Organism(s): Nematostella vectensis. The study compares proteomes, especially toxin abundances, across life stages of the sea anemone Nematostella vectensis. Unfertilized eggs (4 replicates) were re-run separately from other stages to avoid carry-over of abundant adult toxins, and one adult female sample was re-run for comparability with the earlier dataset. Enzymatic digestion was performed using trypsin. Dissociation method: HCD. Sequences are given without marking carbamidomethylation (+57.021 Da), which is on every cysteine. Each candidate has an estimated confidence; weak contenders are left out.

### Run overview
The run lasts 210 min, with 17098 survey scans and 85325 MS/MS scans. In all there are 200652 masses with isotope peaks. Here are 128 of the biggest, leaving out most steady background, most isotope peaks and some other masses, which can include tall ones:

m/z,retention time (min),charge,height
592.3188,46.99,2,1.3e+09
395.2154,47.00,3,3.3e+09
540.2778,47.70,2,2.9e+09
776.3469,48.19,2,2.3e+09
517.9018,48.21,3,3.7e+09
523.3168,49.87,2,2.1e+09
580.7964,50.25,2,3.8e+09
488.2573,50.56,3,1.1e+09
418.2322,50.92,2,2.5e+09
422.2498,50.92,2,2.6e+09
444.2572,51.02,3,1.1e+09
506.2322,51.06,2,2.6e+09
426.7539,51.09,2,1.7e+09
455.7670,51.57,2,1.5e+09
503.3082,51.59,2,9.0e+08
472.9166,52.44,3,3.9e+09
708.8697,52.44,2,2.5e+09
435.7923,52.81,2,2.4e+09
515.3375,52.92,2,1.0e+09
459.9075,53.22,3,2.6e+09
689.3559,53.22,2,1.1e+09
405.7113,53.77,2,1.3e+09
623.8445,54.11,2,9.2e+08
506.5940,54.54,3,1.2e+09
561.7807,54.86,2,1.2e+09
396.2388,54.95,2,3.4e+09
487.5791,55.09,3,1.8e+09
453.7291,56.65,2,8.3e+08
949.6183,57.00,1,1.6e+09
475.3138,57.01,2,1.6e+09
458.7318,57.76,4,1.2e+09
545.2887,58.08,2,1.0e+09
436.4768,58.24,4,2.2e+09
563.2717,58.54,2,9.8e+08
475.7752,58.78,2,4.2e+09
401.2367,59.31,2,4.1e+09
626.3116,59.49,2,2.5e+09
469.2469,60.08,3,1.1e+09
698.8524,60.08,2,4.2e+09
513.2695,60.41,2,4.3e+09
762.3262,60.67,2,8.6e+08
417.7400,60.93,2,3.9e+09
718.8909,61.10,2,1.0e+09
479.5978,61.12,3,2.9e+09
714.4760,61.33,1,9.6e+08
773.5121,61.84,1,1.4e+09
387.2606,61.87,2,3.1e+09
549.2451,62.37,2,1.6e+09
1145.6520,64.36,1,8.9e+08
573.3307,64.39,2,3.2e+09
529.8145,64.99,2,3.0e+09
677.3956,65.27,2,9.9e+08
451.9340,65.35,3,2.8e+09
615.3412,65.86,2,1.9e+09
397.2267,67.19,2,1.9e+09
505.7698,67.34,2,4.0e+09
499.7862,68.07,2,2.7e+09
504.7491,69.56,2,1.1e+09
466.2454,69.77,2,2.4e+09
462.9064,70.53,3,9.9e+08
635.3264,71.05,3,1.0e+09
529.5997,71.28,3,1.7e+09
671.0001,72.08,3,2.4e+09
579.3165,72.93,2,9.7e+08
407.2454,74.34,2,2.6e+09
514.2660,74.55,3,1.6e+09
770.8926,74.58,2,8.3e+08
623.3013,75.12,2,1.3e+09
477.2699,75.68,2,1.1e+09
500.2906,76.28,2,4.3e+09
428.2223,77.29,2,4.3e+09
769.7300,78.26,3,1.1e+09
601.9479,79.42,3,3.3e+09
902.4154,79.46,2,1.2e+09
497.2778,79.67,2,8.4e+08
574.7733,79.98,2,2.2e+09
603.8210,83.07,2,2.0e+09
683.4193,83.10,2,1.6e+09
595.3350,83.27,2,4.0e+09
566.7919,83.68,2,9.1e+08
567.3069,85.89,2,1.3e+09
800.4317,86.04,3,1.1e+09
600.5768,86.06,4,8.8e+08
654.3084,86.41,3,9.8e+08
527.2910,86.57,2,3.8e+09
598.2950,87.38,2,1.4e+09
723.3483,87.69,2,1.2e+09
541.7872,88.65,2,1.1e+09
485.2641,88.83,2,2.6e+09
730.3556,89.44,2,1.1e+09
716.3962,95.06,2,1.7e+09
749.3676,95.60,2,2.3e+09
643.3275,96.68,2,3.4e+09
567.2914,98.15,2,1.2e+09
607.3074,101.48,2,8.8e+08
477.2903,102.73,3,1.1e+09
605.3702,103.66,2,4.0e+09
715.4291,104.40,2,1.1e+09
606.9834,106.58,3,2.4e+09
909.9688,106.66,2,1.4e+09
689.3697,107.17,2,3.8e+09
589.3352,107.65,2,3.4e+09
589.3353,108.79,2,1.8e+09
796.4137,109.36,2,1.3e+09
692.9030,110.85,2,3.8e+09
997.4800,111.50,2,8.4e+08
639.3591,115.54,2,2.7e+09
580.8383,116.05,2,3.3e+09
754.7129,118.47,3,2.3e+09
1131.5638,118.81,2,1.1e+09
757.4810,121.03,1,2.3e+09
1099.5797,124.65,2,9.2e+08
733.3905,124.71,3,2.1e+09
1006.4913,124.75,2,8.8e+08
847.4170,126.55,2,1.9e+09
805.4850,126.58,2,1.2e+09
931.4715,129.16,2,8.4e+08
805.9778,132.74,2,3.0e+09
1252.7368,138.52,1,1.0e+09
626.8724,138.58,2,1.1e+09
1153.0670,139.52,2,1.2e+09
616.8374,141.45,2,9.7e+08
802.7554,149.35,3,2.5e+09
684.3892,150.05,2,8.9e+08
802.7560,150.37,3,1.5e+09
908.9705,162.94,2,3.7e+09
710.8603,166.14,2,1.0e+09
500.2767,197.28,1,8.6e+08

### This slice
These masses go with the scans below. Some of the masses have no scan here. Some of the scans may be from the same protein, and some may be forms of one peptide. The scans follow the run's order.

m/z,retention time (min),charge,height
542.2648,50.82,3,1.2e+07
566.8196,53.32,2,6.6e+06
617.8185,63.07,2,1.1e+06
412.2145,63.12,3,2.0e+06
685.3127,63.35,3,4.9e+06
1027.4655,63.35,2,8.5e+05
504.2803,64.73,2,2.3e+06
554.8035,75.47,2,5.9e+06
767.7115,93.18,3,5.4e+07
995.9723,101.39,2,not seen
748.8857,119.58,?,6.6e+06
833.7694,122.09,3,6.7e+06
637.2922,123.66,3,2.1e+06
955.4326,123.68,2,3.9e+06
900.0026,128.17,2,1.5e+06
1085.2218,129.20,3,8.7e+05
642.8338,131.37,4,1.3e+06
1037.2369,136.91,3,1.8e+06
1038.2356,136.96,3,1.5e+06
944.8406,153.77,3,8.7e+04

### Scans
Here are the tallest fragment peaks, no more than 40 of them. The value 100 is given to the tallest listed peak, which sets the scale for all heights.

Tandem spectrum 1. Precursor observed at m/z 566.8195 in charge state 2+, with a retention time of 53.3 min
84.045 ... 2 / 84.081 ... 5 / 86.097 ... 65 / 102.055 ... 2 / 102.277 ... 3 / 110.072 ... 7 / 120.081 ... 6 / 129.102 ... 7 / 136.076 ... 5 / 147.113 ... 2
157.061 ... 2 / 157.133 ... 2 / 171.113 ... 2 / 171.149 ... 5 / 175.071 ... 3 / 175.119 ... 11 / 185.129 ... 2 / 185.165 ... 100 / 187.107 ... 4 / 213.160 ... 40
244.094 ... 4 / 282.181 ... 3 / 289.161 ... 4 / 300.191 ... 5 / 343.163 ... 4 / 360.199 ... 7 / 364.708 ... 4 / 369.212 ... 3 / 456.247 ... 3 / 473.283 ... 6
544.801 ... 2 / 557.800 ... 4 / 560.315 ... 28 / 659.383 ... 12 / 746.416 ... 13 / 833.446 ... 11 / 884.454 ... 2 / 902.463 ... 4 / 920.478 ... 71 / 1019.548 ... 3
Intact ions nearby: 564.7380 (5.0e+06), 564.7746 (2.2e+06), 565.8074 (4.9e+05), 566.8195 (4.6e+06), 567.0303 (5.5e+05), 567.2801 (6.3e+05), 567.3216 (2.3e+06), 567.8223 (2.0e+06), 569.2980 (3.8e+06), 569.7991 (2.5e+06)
Shortlist:
#1 LVSSSVSIANR (high)
Protein: 3'(2'),5'-bisphosphate nucleotidase 1 (NEMVEDRAFT_v1g210710, A7SDS6)
Fragment assignments: immonium L/I 86.097, internal SS-H2O 157.061, internal IA-CO 157.133, internal SS 175.071, y(1) 175.119, internal IA 185.129, a(2) 185.165, internal VS 187.107, b(2) 213.160, b(3)-H2O 282.181, y(2) 289.161, b(3) 300.191, y(3) 360.199, y(7)-H2O++ 364.708, b(4)-H2O 369.212, b(5)-H2O 456.247, y(4) 473.283, y(5) 560.315, y(6) 659.383, y(7) 746.416, y(8) 833.446, y(9)-H2O 902.463, y(9) 920.478, y(10) 1019.548

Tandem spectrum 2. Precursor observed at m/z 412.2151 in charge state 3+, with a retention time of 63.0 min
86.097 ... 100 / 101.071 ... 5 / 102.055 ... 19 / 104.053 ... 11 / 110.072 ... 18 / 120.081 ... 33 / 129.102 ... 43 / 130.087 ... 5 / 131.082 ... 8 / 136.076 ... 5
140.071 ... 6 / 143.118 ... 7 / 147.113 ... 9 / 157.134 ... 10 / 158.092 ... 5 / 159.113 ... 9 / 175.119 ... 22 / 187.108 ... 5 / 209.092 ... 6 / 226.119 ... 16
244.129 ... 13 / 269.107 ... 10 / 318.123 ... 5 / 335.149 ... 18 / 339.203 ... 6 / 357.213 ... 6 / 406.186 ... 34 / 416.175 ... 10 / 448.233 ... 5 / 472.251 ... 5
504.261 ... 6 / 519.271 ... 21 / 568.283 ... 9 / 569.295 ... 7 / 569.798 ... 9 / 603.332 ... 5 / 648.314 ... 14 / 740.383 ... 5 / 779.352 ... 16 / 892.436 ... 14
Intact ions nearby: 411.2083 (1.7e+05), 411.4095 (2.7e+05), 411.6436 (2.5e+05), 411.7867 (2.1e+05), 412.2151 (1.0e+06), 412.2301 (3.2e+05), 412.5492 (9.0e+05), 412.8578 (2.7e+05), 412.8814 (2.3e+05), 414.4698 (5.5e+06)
Shortlist:
#1 VDKLMELACR (high)
Protein: Tetratricopeptide repeat protein 38 (NEMVEDRAFT_v1g157950, A7RFK6)
Fragment assignments: immonium L/I 86.097, immonium E 102.055, immonium M 104.053, y(1)-NH3 158.092, y(1) 175.119, a(2) 187.108, internal DK 244.129, y(2)-NH3 318.123, y(2) 335.149, internal DKL 357.213, y(3) 406.186, y(4) 519.271, y(9)++ 568.283, y(5) 648.314, y(6) 779.352, y(7) 892.436

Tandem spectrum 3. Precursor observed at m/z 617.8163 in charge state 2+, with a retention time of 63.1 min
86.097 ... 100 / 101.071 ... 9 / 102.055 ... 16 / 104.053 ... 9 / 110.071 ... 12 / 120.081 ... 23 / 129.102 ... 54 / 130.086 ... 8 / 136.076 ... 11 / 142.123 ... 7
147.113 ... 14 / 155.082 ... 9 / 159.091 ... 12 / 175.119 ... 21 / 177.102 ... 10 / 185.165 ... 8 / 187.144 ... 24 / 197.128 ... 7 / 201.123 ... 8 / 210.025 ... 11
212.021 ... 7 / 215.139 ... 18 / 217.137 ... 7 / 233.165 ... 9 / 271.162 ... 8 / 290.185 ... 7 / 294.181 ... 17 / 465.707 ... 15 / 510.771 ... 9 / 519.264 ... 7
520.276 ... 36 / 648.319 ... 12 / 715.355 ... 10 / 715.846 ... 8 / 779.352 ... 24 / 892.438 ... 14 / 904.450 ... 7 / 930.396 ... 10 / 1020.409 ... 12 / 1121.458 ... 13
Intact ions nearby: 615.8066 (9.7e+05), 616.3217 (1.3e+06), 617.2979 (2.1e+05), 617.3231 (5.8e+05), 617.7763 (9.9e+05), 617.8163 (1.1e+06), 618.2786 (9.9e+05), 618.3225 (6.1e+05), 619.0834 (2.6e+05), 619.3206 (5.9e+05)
The same neutral mass as scan 2, at another charge and at about the same time. Shared peaks include scan 2's y(1), y(4), y(5), y(6) and y(7).
Shortlist:
#1 VDKLMELACR (high)
Protein: Tetratricopeptide repeat protein 38 (NEMVEDRAFT_v1g157950, A7RFK6)
Fragment assignments: immonium L/I 86.097, immonium E 102.055, immonium M 104.053, y(1) 175.119, y(8)++ 510.771, y(4) 519.264, y(5) 648.319, y(6) 779.352, y(7) 892.438

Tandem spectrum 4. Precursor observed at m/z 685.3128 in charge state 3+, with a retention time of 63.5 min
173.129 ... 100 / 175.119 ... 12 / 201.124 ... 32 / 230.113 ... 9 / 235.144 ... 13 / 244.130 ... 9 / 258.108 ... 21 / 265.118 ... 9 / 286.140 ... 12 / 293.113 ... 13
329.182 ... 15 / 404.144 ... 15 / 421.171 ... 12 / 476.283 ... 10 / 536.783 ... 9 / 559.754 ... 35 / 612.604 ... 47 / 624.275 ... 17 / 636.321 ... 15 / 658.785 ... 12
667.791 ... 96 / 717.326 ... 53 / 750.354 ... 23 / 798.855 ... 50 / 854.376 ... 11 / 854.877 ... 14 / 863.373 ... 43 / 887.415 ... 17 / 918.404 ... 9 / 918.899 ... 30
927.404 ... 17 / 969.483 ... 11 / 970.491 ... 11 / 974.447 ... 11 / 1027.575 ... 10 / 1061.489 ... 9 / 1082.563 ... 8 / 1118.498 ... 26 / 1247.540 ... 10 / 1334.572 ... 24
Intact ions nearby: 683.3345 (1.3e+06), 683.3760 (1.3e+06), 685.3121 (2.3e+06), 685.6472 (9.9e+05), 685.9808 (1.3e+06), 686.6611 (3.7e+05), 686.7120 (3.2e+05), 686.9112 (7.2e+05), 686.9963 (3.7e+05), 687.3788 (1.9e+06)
Shortlist:
#1 SLQEYVSEGSSHNCTLSR (high)
Protein: Tetratricopeptide repeat protein 38 (NEMVEDRAFT_v1g157950, A7RFK6)
Fragment assignments: a(2) 173.129, y(1) 175.119, b(2) 201.124, internal QE-CO 230.113, internal QE 258.108, internal EY-CO 265.118, internal EY 293.113, b(3) 329.182, internal QEY 421.171, y(4) 476.283, y(10)++ 559.754, y(11)++ 624.275, y(5) 636.321, y(12)-H2O++ 658.785, y(12)++ 667.791, y(13)++ 717.326, y(6) 750.354, y(14)++ 798.855, y(15)-H2O++ 854.376, y(15)-H2O++ isotope 854.877, y(15)++ 863.373, y(7) 887.415, y(16)-NH3++ 918.899, y(16)++ 927.404, y(8) 974.447, y(9) 1061.489, y(10) 1118.498, y(11) 1247.540, y(12) 1334.572

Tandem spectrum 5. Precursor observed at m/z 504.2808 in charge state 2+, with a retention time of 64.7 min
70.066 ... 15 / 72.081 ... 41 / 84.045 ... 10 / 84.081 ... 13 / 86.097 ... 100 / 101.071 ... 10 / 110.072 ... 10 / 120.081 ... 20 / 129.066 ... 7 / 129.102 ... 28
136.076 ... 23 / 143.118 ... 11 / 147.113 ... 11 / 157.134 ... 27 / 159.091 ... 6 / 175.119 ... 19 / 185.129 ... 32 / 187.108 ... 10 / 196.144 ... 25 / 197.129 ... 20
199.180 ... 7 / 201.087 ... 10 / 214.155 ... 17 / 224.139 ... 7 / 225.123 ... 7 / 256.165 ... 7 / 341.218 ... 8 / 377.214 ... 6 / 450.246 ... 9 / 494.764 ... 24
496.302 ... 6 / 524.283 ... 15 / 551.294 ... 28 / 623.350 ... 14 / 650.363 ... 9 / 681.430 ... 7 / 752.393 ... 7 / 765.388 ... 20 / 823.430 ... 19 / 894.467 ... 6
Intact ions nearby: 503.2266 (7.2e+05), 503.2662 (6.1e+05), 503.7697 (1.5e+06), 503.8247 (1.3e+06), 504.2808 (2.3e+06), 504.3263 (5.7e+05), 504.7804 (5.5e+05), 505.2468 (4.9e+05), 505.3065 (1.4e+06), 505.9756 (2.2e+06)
Shortlist:
#1 LAAEVFTTR (high)
Protein: VWFA domain-containing protein (NEMVEDRAFT_v1g198216, A7RJX9)
Fragment assignments: immonium V 72.081, immonium E-H2O 84.045, immonium L/I 86.097, immonium F 120.081, a(2) 157.134, y(1) 175.119, b(2) 185.129, internal AE 201.087, b(3) 256.165, y(3) 377.214, y(4) 524.283, y(5) 623.350, y(6) 752.393, y(7) 823.430, y(8) 894.467

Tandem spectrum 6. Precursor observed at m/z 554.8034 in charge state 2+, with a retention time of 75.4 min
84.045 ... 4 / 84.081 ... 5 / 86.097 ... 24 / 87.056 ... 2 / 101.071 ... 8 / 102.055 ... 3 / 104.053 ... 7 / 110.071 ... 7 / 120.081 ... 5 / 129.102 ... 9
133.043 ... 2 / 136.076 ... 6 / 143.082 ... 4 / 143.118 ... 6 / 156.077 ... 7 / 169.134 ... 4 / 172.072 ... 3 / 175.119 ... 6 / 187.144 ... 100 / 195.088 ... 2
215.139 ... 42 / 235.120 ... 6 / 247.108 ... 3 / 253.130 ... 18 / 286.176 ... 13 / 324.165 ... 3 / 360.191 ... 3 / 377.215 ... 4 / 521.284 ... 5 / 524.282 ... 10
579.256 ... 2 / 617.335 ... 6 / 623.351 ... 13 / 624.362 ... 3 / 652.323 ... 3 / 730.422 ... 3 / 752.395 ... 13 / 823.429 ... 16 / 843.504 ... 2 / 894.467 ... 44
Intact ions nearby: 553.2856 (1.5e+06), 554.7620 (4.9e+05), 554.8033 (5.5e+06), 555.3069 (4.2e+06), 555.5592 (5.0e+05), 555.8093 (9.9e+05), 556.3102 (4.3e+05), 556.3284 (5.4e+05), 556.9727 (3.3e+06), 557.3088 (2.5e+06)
Against scan 5, the neutral mass is about 101.05 Da heavier. Shared peaks include scan 5's y(1), y(3), y(4), y(5), y(6), y(7) and y(8). Moved by the same mass: that scan's b(2) to 286.176 (b(3) here).
Shortlist:
#1 TLAAEVFTTR (high)
Protein: VWFA domain-containing protein (NEMVEDRAFT_v1g198216, A7RJX9)
Fragment assignments: immonium E-H2O 84.045, immonium L/I 86.097, immonium E 102.055, immonium F 120.081, internal AA 143.082, y(1) 175.119, a(2) 187.144, b(2) 215.139, b(3) 286.176, y(3)-NH3 360.191, y(3) 377.215, y(4) 524.282, y(5) 623.351, y(6) 752.395, y(7) 823.429, y(8) 894.467

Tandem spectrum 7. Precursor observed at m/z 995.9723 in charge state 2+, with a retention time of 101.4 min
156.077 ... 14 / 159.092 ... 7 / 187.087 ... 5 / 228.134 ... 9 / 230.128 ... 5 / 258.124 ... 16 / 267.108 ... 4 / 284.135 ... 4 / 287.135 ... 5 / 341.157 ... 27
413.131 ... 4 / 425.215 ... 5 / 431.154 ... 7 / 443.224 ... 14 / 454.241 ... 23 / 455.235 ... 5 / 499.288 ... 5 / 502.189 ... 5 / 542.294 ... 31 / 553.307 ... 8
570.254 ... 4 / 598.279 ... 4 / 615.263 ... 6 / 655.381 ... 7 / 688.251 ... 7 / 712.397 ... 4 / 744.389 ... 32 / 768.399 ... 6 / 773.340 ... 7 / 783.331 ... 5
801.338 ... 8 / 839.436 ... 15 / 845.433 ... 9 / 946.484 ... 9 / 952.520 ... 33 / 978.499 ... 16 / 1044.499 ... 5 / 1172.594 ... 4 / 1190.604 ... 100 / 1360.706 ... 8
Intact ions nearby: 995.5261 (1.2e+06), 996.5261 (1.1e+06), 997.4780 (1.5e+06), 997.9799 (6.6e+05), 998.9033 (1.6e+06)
Shortlist:
#1 AWEDEGLPFTTPSNEAVK (fairly high)
Protein: Tetratricopeptide repeat protein 38 (NEMVEDRAFT_v1g157950, A7RFK6)
Fragment assignments: immonium W 159.092, a(2) 230.128, b(2) 258.124, internal WED 431.154, b(4) 502.189, y(5)-H2O 542.294, internal PSNEAV 598.279, b(6) 688.251, y(7) 744.389, a(7) 773.340, b(7)-H2O 783.331, b(7) 801.338, y(8) 845.433, y(9) 946.484, y(11)-H2O 1172.594, y(11) 1190.604, y(13) 1360.706

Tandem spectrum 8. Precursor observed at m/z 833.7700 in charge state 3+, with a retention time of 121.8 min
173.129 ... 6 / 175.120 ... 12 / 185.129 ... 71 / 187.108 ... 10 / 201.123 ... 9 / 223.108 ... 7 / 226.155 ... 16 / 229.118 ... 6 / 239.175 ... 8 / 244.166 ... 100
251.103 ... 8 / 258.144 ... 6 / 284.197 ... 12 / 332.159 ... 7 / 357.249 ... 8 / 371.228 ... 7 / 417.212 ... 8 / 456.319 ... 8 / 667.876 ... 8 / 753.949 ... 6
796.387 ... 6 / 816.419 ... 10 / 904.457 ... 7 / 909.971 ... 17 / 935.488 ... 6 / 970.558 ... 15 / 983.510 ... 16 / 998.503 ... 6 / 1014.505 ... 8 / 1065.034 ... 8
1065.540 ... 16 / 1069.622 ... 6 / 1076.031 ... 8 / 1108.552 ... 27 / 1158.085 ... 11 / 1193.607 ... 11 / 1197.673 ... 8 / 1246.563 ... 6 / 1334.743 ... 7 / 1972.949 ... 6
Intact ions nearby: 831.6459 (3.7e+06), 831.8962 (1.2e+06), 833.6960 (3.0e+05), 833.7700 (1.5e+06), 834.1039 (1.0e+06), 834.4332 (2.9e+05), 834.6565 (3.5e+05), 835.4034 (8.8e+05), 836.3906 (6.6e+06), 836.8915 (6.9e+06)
Shortlist:
#1 IAVSYFSAYYHQVTALNDVIPK (high)
Protein: VWFA domain-containing protein (NEMVEDRAFT_v1g198216, A7RJX9)
Fragment assignments: internal VT-CO 173.129, b(2) 185.129, internal VS 187.108, internal VT 201.123, internal SY-CO 223.108, y(2)-H2O 226.155, y(2) 244.166, internal SY 251.103, internal AVS 258.144, b(3) 284.197, y(3) 357.249, b(4) 371.228, y(4) 456.319, y(12)++ 667.876, y(16)++ 909.971, y(9) 970.558, y(17)++ 983.510, y(18)++ 1065.034, y(18)++ isotope 1065.540, y(10) 1069.622, y(19)++ 1108.552, y(20)++ 1158.085, y(21)++ 1193.607, y(11) 1197.673, y(12) 1334.743

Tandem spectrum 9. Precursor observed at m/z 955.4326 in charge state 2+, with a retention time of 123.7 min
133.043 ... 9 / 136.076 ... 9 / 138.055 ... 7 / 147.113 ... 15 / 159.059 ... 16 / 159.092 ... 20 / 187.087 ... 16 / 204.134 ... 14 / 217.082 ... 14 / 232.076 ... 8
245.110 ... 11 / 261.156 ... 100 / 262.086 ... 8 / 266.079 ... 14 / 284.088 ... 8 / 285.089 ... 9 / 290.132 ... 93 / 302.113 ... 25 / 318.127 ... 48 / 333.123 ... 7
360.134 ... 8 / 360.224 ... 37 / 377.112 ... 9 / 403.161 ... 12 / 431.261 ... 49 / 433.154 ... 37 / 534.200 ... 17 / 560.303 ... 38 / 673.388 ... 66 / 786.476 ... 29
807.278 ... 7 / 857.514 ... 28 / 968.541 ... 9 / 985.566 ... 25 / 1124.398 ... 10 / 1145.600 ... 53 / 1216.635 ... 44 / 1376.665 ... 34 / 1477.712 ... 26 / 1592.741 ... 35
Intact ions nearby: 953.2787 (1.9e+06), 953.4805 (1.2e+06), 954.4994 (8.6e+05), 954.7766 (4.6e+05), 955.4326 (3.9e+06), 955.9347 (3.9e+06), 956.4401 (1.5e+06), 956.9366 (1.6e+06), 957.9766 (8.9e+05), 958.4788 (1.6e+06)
Shortlist:
#1 MWDTCACQAILEAVGGK (high)
Protein: 3'(2'),5'-bisphosphate nucleotidase 1 (NEMVEDRAFT_v1g210710, A7SDS6)
Fragment assignments: immonium C(cam) 133.043, y(1) 147.113, immonium W 159.092, y(2) 204.134, internal DT 217.082, internal CA 232.076, y(3) 261.156, internal TC 262.086, a(2) 290.132, internal WD 302.113, b(2) 318.127, internal TCA 333.123, internal ACQ 360.134, y(4) 360.224, internal DTC 377.112, internal WDT 403.161, y(5) 431.261, b(3) 433.154, b(4) 534.200, y(6) 560.303, y(7) 673.388, y(8) 786.476, y(9) 857.514, y(10)-NH3 968.541, y(10) 985.566, b(9) 1124.398, y(11) 1145.600, y(12) 1216.635, y(13) 1376.665, y(14) 1477.712, y(15) 1592.741

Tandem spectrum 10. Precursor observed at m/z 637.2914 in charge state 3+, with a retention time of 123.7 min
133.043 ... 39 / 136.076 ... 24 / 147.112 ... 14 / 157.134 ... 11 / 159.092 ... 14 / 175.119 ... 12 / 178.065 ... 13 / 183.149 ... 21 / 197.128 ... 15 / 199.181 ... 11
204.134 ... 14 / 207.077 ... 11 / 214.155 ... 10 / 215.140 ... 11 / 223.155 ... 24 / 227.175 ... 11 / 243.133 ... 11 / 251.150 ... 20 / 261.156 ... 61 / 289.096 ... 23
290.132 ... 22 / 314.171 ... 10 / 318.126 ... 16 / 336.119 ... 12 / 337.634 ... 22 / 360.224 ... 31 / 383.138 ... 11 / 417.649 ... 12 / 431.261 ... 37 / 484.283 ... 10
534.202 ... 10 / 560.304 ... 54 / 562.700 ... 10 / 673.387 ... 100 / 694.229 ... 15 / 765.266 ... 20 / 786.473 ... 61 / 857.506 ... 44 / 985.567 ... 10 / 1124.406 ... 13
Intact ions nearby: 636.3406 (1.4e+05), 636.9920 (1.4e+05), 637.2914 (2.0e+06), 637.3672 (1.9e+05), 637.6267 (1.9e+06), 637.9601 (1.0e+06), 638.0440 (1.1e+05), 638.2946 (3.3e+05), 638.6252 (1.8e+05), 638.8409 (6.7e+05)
Same neutral mass as scan 9, in a different charge state and at about the same time. The peaks in common include that scan's y(3), y(4), y(5), y(6), y(7), y(8), y(9) and y(10).
Shortlist:
#1 MWDTCACQAILEAVGGK (high)
Protein: 3'(2'),5'-bisphosphate nucleotidase 1 (NEMVEDRAFT_v1g210710, A7SDS6)
Fragment assignments: immonium C(cam) 133.043, y(1) 147.112, immonium W 159.092, internal IL-CO 199.181, y(2) 204.134, internal LE-CO 215.140, internal IL 227.175, internal LE 243.133, y(3) 261.156, internal CQ 289.096, a(2) 290.132, internal LEA 314.171, b(2) 318.126, y(4) 360.224, y(5) 431.261, y(10)-H2O++ 484.283, b(4) 534.202, y(6) 560.304, y(7) 673.387, b(5) 694.229, b(6) 765.266, y(8) 786.473, y(9) 857.506, y(10) 985.567, b(9) 1124.406

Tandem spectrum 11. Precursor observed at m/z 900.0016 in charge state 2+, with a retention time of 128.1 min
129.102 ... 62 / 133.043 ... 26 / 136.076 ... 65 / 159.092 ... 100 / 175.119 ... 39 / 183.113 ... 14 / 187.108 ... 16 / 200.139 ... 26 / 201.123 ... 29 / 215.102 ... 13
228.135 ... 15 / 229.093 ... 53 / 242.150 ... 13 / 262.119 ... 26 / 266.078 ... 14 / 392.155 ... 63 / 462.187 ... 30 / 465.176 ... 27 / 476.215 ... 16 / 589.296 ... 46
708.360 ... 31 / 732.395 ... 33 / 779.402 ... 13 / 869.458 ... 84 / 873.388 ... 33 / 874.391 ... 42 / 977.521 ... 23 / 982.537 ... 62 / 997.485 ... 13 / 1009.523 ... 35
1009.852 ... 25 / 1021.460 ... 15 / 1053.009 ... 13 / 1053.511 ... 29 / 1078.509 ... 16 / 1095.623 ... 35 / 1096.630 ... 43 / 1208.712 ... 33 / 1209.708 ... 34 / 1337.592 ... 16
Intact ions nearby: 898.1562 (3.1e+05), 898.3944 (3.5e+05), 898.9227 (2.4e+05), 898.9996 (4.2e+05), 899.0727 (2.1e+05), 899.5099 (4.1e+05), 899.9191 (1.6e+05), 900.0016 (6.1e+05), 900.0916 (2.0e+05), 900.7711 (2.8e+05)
Shortlist:
#1 DVFNLLLIHAALQSSR with an M+2 precursor (fairly high)
Protein: Tetratricopeptide repeat protein 38 (NEMVEDRAFT_v1g157950, A7RFK6)
Fragment assignments: y(1) 175.119, a(2) 187.108, b(2) 215.102, b(4) 476.215, b(5) 589.296, y(7) 732.395, y(8) 869.458, y(9) 982.537, y(10) 1095.623, y(10) isotope 1096.630, y(11) 1208.712, y(11) isotope 1209.708

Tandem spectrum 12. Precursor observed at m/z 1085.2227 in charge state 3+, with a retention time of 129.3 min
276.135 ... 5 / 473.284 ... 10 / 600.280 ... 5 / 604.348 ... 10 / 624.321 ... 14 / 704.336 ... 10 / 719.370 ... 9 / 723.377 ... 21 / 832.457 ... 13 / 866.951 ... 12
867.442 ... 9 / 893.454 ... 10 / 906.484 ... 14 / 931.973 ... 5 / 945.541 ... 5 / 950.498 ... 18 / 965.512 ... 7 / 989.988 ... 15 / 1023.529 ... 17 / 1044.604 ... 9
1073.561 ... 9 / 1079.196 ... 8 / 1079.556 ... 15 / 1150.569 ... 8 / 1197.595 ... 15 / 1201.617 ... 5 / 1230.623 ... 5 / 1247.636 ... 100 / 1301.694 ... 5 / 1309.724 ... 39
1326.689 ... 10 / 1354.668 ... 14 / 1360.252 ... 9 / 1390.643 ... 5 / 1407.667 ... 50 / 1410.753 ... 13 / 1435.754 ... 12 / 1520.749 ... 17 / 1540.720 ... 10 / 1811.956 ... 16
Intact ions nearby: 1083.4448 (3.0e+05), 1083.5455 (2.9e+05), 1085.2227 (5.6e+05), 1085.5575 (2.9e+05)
Shortlist:
#1 TFNKIDIIVNNAAGNFLCPAENLSYNAIR with an M+1 precursor (fairly high)
Protein: Peroxisomal 2,4-dienoyl-CoA reductase [(3E)-enoyl-CoA-producing] (NEMVEDRAFT_v1g219165, A7SXR1)
Fragment assignments: y(4) 473.284, b(5) 604.348, y(11)++ 624.321, y(12)++ 704.336, b(6) 719.370, y(6) 723.377, b(7) 832.457, b(16)++ 866.951, b(8) 945.541, y(8) 950.498, b(9) 1044.604, y(9) 1079.556, y(11) 1247.636, b(12)-NH3 1326.689, y(12)-NH3 1390.643, y(12) 1407.667, y(13) 1520.749

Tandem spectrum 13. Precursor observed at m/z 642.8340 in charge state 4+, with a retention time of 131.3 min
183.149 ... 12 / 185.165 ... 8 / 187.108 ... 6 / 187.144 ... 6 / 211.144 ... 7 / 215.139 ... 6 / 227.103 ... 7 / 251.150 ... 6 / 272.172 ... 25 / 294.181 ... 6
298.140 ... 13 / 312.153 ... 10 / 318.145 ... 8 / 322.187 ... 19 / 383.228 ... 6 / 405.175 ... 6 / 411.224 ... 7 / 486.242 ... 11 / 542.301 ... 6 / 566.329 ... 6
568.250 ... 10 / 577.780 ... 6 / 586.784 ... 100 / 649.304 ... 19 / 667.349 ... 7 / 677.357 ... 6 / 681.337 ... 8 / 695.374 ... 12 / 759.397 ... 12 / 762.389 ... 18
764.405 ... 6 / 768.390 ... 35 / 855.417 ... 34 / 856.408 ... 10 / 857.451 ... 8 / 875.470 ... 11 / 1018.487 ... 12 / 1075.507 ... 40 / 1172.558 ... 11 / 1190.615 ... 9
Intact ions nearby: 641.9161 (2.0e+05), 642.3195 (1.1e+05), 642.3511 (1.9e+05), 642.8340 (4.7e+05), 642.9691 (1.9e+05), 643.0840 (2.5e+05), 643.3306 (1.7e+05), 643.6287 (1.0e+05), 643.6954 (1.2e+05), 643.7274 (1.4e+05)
Shortlist:
#1 LHTTLECPVDVLDSLLLYSSHR (fairly high)
Protein: F-box domain-containing protein (NEMVEDRAFT_v1g200069, A7RPB7)
Fragment assignments: b(2) 251.150, internal PVD 312.153, internal PVDV 411.224, y(4) 486.242, b(5) 566.329, y(5) 649.304, b(6)-H2O 677.357, b(6) 695.374, y(13)++ 759.397, y(6) 762.389, y(7) 875.470, y(10) 1190.615

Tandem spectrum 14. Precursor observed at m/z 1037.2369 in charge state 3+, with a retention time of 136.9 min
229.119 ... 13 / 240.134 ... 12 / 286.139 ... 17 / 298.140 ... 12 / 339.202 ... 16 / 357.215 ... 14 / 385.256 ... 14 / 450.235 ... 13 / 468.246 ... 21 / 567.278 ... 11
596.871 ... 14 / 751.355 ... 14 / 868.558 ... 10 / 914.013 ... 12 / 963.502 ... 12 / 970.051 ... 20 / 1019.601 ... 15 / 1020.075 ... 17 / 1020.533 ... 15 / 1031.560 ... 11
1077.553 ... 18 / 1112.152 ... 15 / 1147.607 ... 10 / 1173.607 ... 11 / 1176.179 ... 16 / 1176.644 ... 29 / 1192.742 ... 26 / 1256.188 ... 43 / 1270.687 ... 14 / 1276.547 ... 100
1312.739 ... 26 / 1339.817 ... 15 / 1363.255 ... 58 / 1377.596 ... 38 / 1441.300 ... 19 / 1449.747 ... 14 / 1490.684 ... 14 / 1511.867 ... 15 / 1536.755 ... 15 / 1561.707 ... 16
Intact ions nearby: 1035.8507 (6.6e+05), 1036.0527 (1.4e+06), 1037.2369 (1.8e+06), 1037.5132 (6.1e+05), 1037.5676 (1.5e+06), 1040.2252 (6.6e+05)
Shortlist:
#1 EVGVTLCEALVLADKGDFPGAVELLKPIR (fairly high)
Protein: Tetratricopeptide repeat protein 38 (NEMVEDRAFT_v1g157950, A7RFK6)
Fragment assignments: b(2) 229.119, b(3) 286.139, internal VGVT 357.215, y(3) 385.256, b(5)-H2O 468.246, y(11)++ 596.871, y(7) 868.558, y(18)++ 970.051, y(19)++ 1019.601, precursor-NH3+++ 1031.560, y(22)++ 1176.179, y(11) 1192.742, y(23)++ 1256.188, y(24)++ 1312.739, y(12) 1339.817, b(26)++ 1363.255, y(27)++ 1441.300, y(14) 1511.867

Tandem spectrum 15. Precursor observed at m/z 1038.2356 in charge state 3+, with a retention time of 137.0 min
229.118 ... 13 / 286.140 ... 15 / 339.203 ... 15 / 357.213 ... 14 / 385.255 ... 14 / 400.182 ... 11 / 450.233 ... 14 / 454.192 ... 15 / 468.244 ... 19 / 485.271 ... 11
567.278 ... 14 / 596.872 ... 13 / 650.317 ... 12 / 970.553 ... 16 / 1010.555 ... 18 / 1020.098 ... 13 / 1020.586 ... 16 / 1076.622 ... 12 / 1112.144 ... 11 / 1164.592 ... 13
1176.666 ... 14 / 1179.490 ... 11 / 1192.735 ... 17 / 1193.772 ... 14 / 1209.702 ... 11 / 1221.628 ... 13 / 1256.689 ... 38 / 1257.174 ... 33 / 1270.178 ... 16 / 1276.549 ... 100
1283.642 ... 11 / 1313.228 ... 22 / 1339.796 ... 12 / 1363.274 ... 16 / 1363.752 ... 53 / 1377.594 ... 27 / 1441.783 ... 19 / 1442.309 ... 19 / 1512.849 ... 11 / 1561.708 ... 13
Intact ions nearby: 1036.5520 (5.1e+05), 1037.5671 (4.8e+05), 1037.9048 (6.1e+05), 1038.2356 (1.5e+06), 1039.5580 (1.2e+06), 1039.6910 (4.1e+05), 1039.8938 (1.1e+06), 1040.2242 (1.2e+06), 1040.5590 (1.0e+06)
Shortlist:
#1 EVGVTLCEALVLADKGDFPGAVELLKPIR with an M+3 precursor (low)
Protein: Tetratricopeptide repeat protein 38 (NEMVEDRAFT_v1g157950, A7RFK6), if the peptide is right
Fragment assignments: b(2) 229.118, b(3) 286.140, y(3) 385.255, b(5)-H2O 468.244, y(11)++ 596.872, y(11) 1192.735, y(12) 1339.796

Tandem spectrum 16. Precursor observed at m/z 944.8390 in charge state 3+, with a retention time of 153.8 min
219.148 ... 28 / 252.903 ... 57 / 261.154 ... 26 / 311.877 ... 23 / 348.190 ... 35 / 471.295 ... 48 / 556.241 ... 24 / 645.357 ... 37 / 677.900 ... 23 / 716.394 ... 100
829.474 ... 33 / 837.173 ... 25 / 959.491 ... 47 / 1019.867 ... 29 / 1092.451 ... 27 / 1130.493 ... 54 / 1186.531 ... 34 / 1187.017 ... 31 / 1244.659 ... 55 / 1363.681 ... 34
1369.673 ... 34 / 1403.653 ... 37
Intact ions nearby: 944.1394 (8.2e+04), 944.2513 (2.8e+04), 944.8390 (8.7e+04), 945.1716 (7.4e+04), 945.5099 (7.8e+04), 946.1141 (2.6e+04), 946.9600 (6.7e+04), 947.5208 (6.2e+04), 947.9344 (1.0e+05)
Shortlist:
#1 GIEIFVVGVPGENYLGGMAVLASSPINK with an M+1 precursor (fairly high)
Protein: VWFA domain-containing protein (NEMVEDRAFT_v1g198216, A7RJX9)
Fragment assignments: y(2) 261.154, y(4) 471.295, y(6) 645.357, y(7) 716.394, y(8) 829.474, y(19)++ 959.491, y(13) 1244.659

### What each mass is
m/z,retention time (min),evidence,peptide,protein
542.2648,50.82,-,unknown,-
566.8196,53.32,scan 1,LVSSSVSIANR,"3'(2'),5'-bisphosphate nucleotidase 1 (A7SDS6)"
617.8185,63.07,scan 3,VDKLMELACR,Tetratricopeptide repeat protein 38 (A7RFK6)
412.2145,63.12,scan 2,VDKLMELACR,Tetratricopeptide repeat protein 38 (A7RFK6)
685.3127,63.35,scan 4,SLQEYVSEGSSHNCTLSR,Tetratricopeptide repeat protein 38 (A7RFK6)
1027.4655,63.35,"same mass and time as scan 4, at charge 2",SLQEYVSEGSSHNCTLSR,Tetratricopeptide repeat protein 38 (A7RFK6)
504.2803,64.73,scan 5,LAAEVFTTR,VWFA domain-containing protein (A7RJX9)
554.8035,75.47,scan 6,TLAAEVFTTR,VWFA domain-containing protein (A7RJX9)
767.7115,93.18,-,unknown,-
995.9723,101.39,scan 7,AWEDEGLPFTTPSNEAVK,Tetratricopeptide repeat protein 38 (A7RFK6)
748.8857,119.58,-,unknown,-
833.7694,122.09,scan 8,IAVSYFSAYYHQVTALNDVIPK,VWFA domain-containing protein (A7RJX9)
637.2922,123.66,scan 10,MWDTCACQAILEAVGGK,"3'(2'),5'-bisphosphate nucleotidase 1 (A7SDS6)"
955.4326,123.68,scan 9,MWDTCACQAILEAVGGK,"3'(2'),5'-bisphosphate nucleotidase 1 (A7SDS6)"
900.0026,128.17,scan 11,DVFNLLLIHAALQSSR with an M+2 precursor,Tetratricopeptide repeat protein 38 (A7RFK6)
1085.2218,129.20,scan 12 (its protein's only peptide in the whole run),TFNKIDIIVNNAAGNFLCPAENLSYNAIR with an M+1 precursor,"Peroxisomal 2,4-dienoyl-CoA reductase [(3E)-enoyl-CoA-producing] (A7SXR1) (rests on one peptide)"
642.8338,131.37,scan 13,LHTTLECPVDVLDSLLLYSSHR,F-box domain-containing protein (A7RPB7)
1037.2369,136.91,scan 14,EVGVTLCEALVLADKGDFPGAVELLKPIR,Tetratricopeptide repeat protein 38 (A7RFK6)
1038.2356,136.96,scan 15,EVGVTLCEALVLADKGDFPGAVELLKPIR with an M+3 precursor (uncertain),"Tetratricopeptide repeat protein 38 (A7RFK6), if the peptide is right"
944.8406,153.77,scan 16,GIEIFVVGVPGENYLGGMAVLASSPINK with an M+1 precursor,VWFA domain-containing protein (A7RJX9)

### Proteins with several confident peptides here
- Scans 1, 9 and 10: 2 peptides of 3'(2'),5'-bisphosphate nucleotidase 1 (NEMVEDRAFT_v1g210710, A7SDS6). These scans cover residues 11-21 and 251-267 of its 319 residues.
- Scans 2, 3, 4, 7, 11 and 14: 5 peptides of Tetratricopeptide repeat protein 38 (NEMVEDRAFT_v1g157950, A7RFK6). These scans cover residues 13-30, 89-98, 351-397 and 411-426 of its 463 residues. Scan 15 may belong here too.
- Scans 5, 6, 8 and 16: 4 peptides of VWFA domain-containing protein (NEMVEDRAFT_v1g198216, A7RJX9). These scans cover residues 71-92, 117-126 and 187-214 of its 245 residues.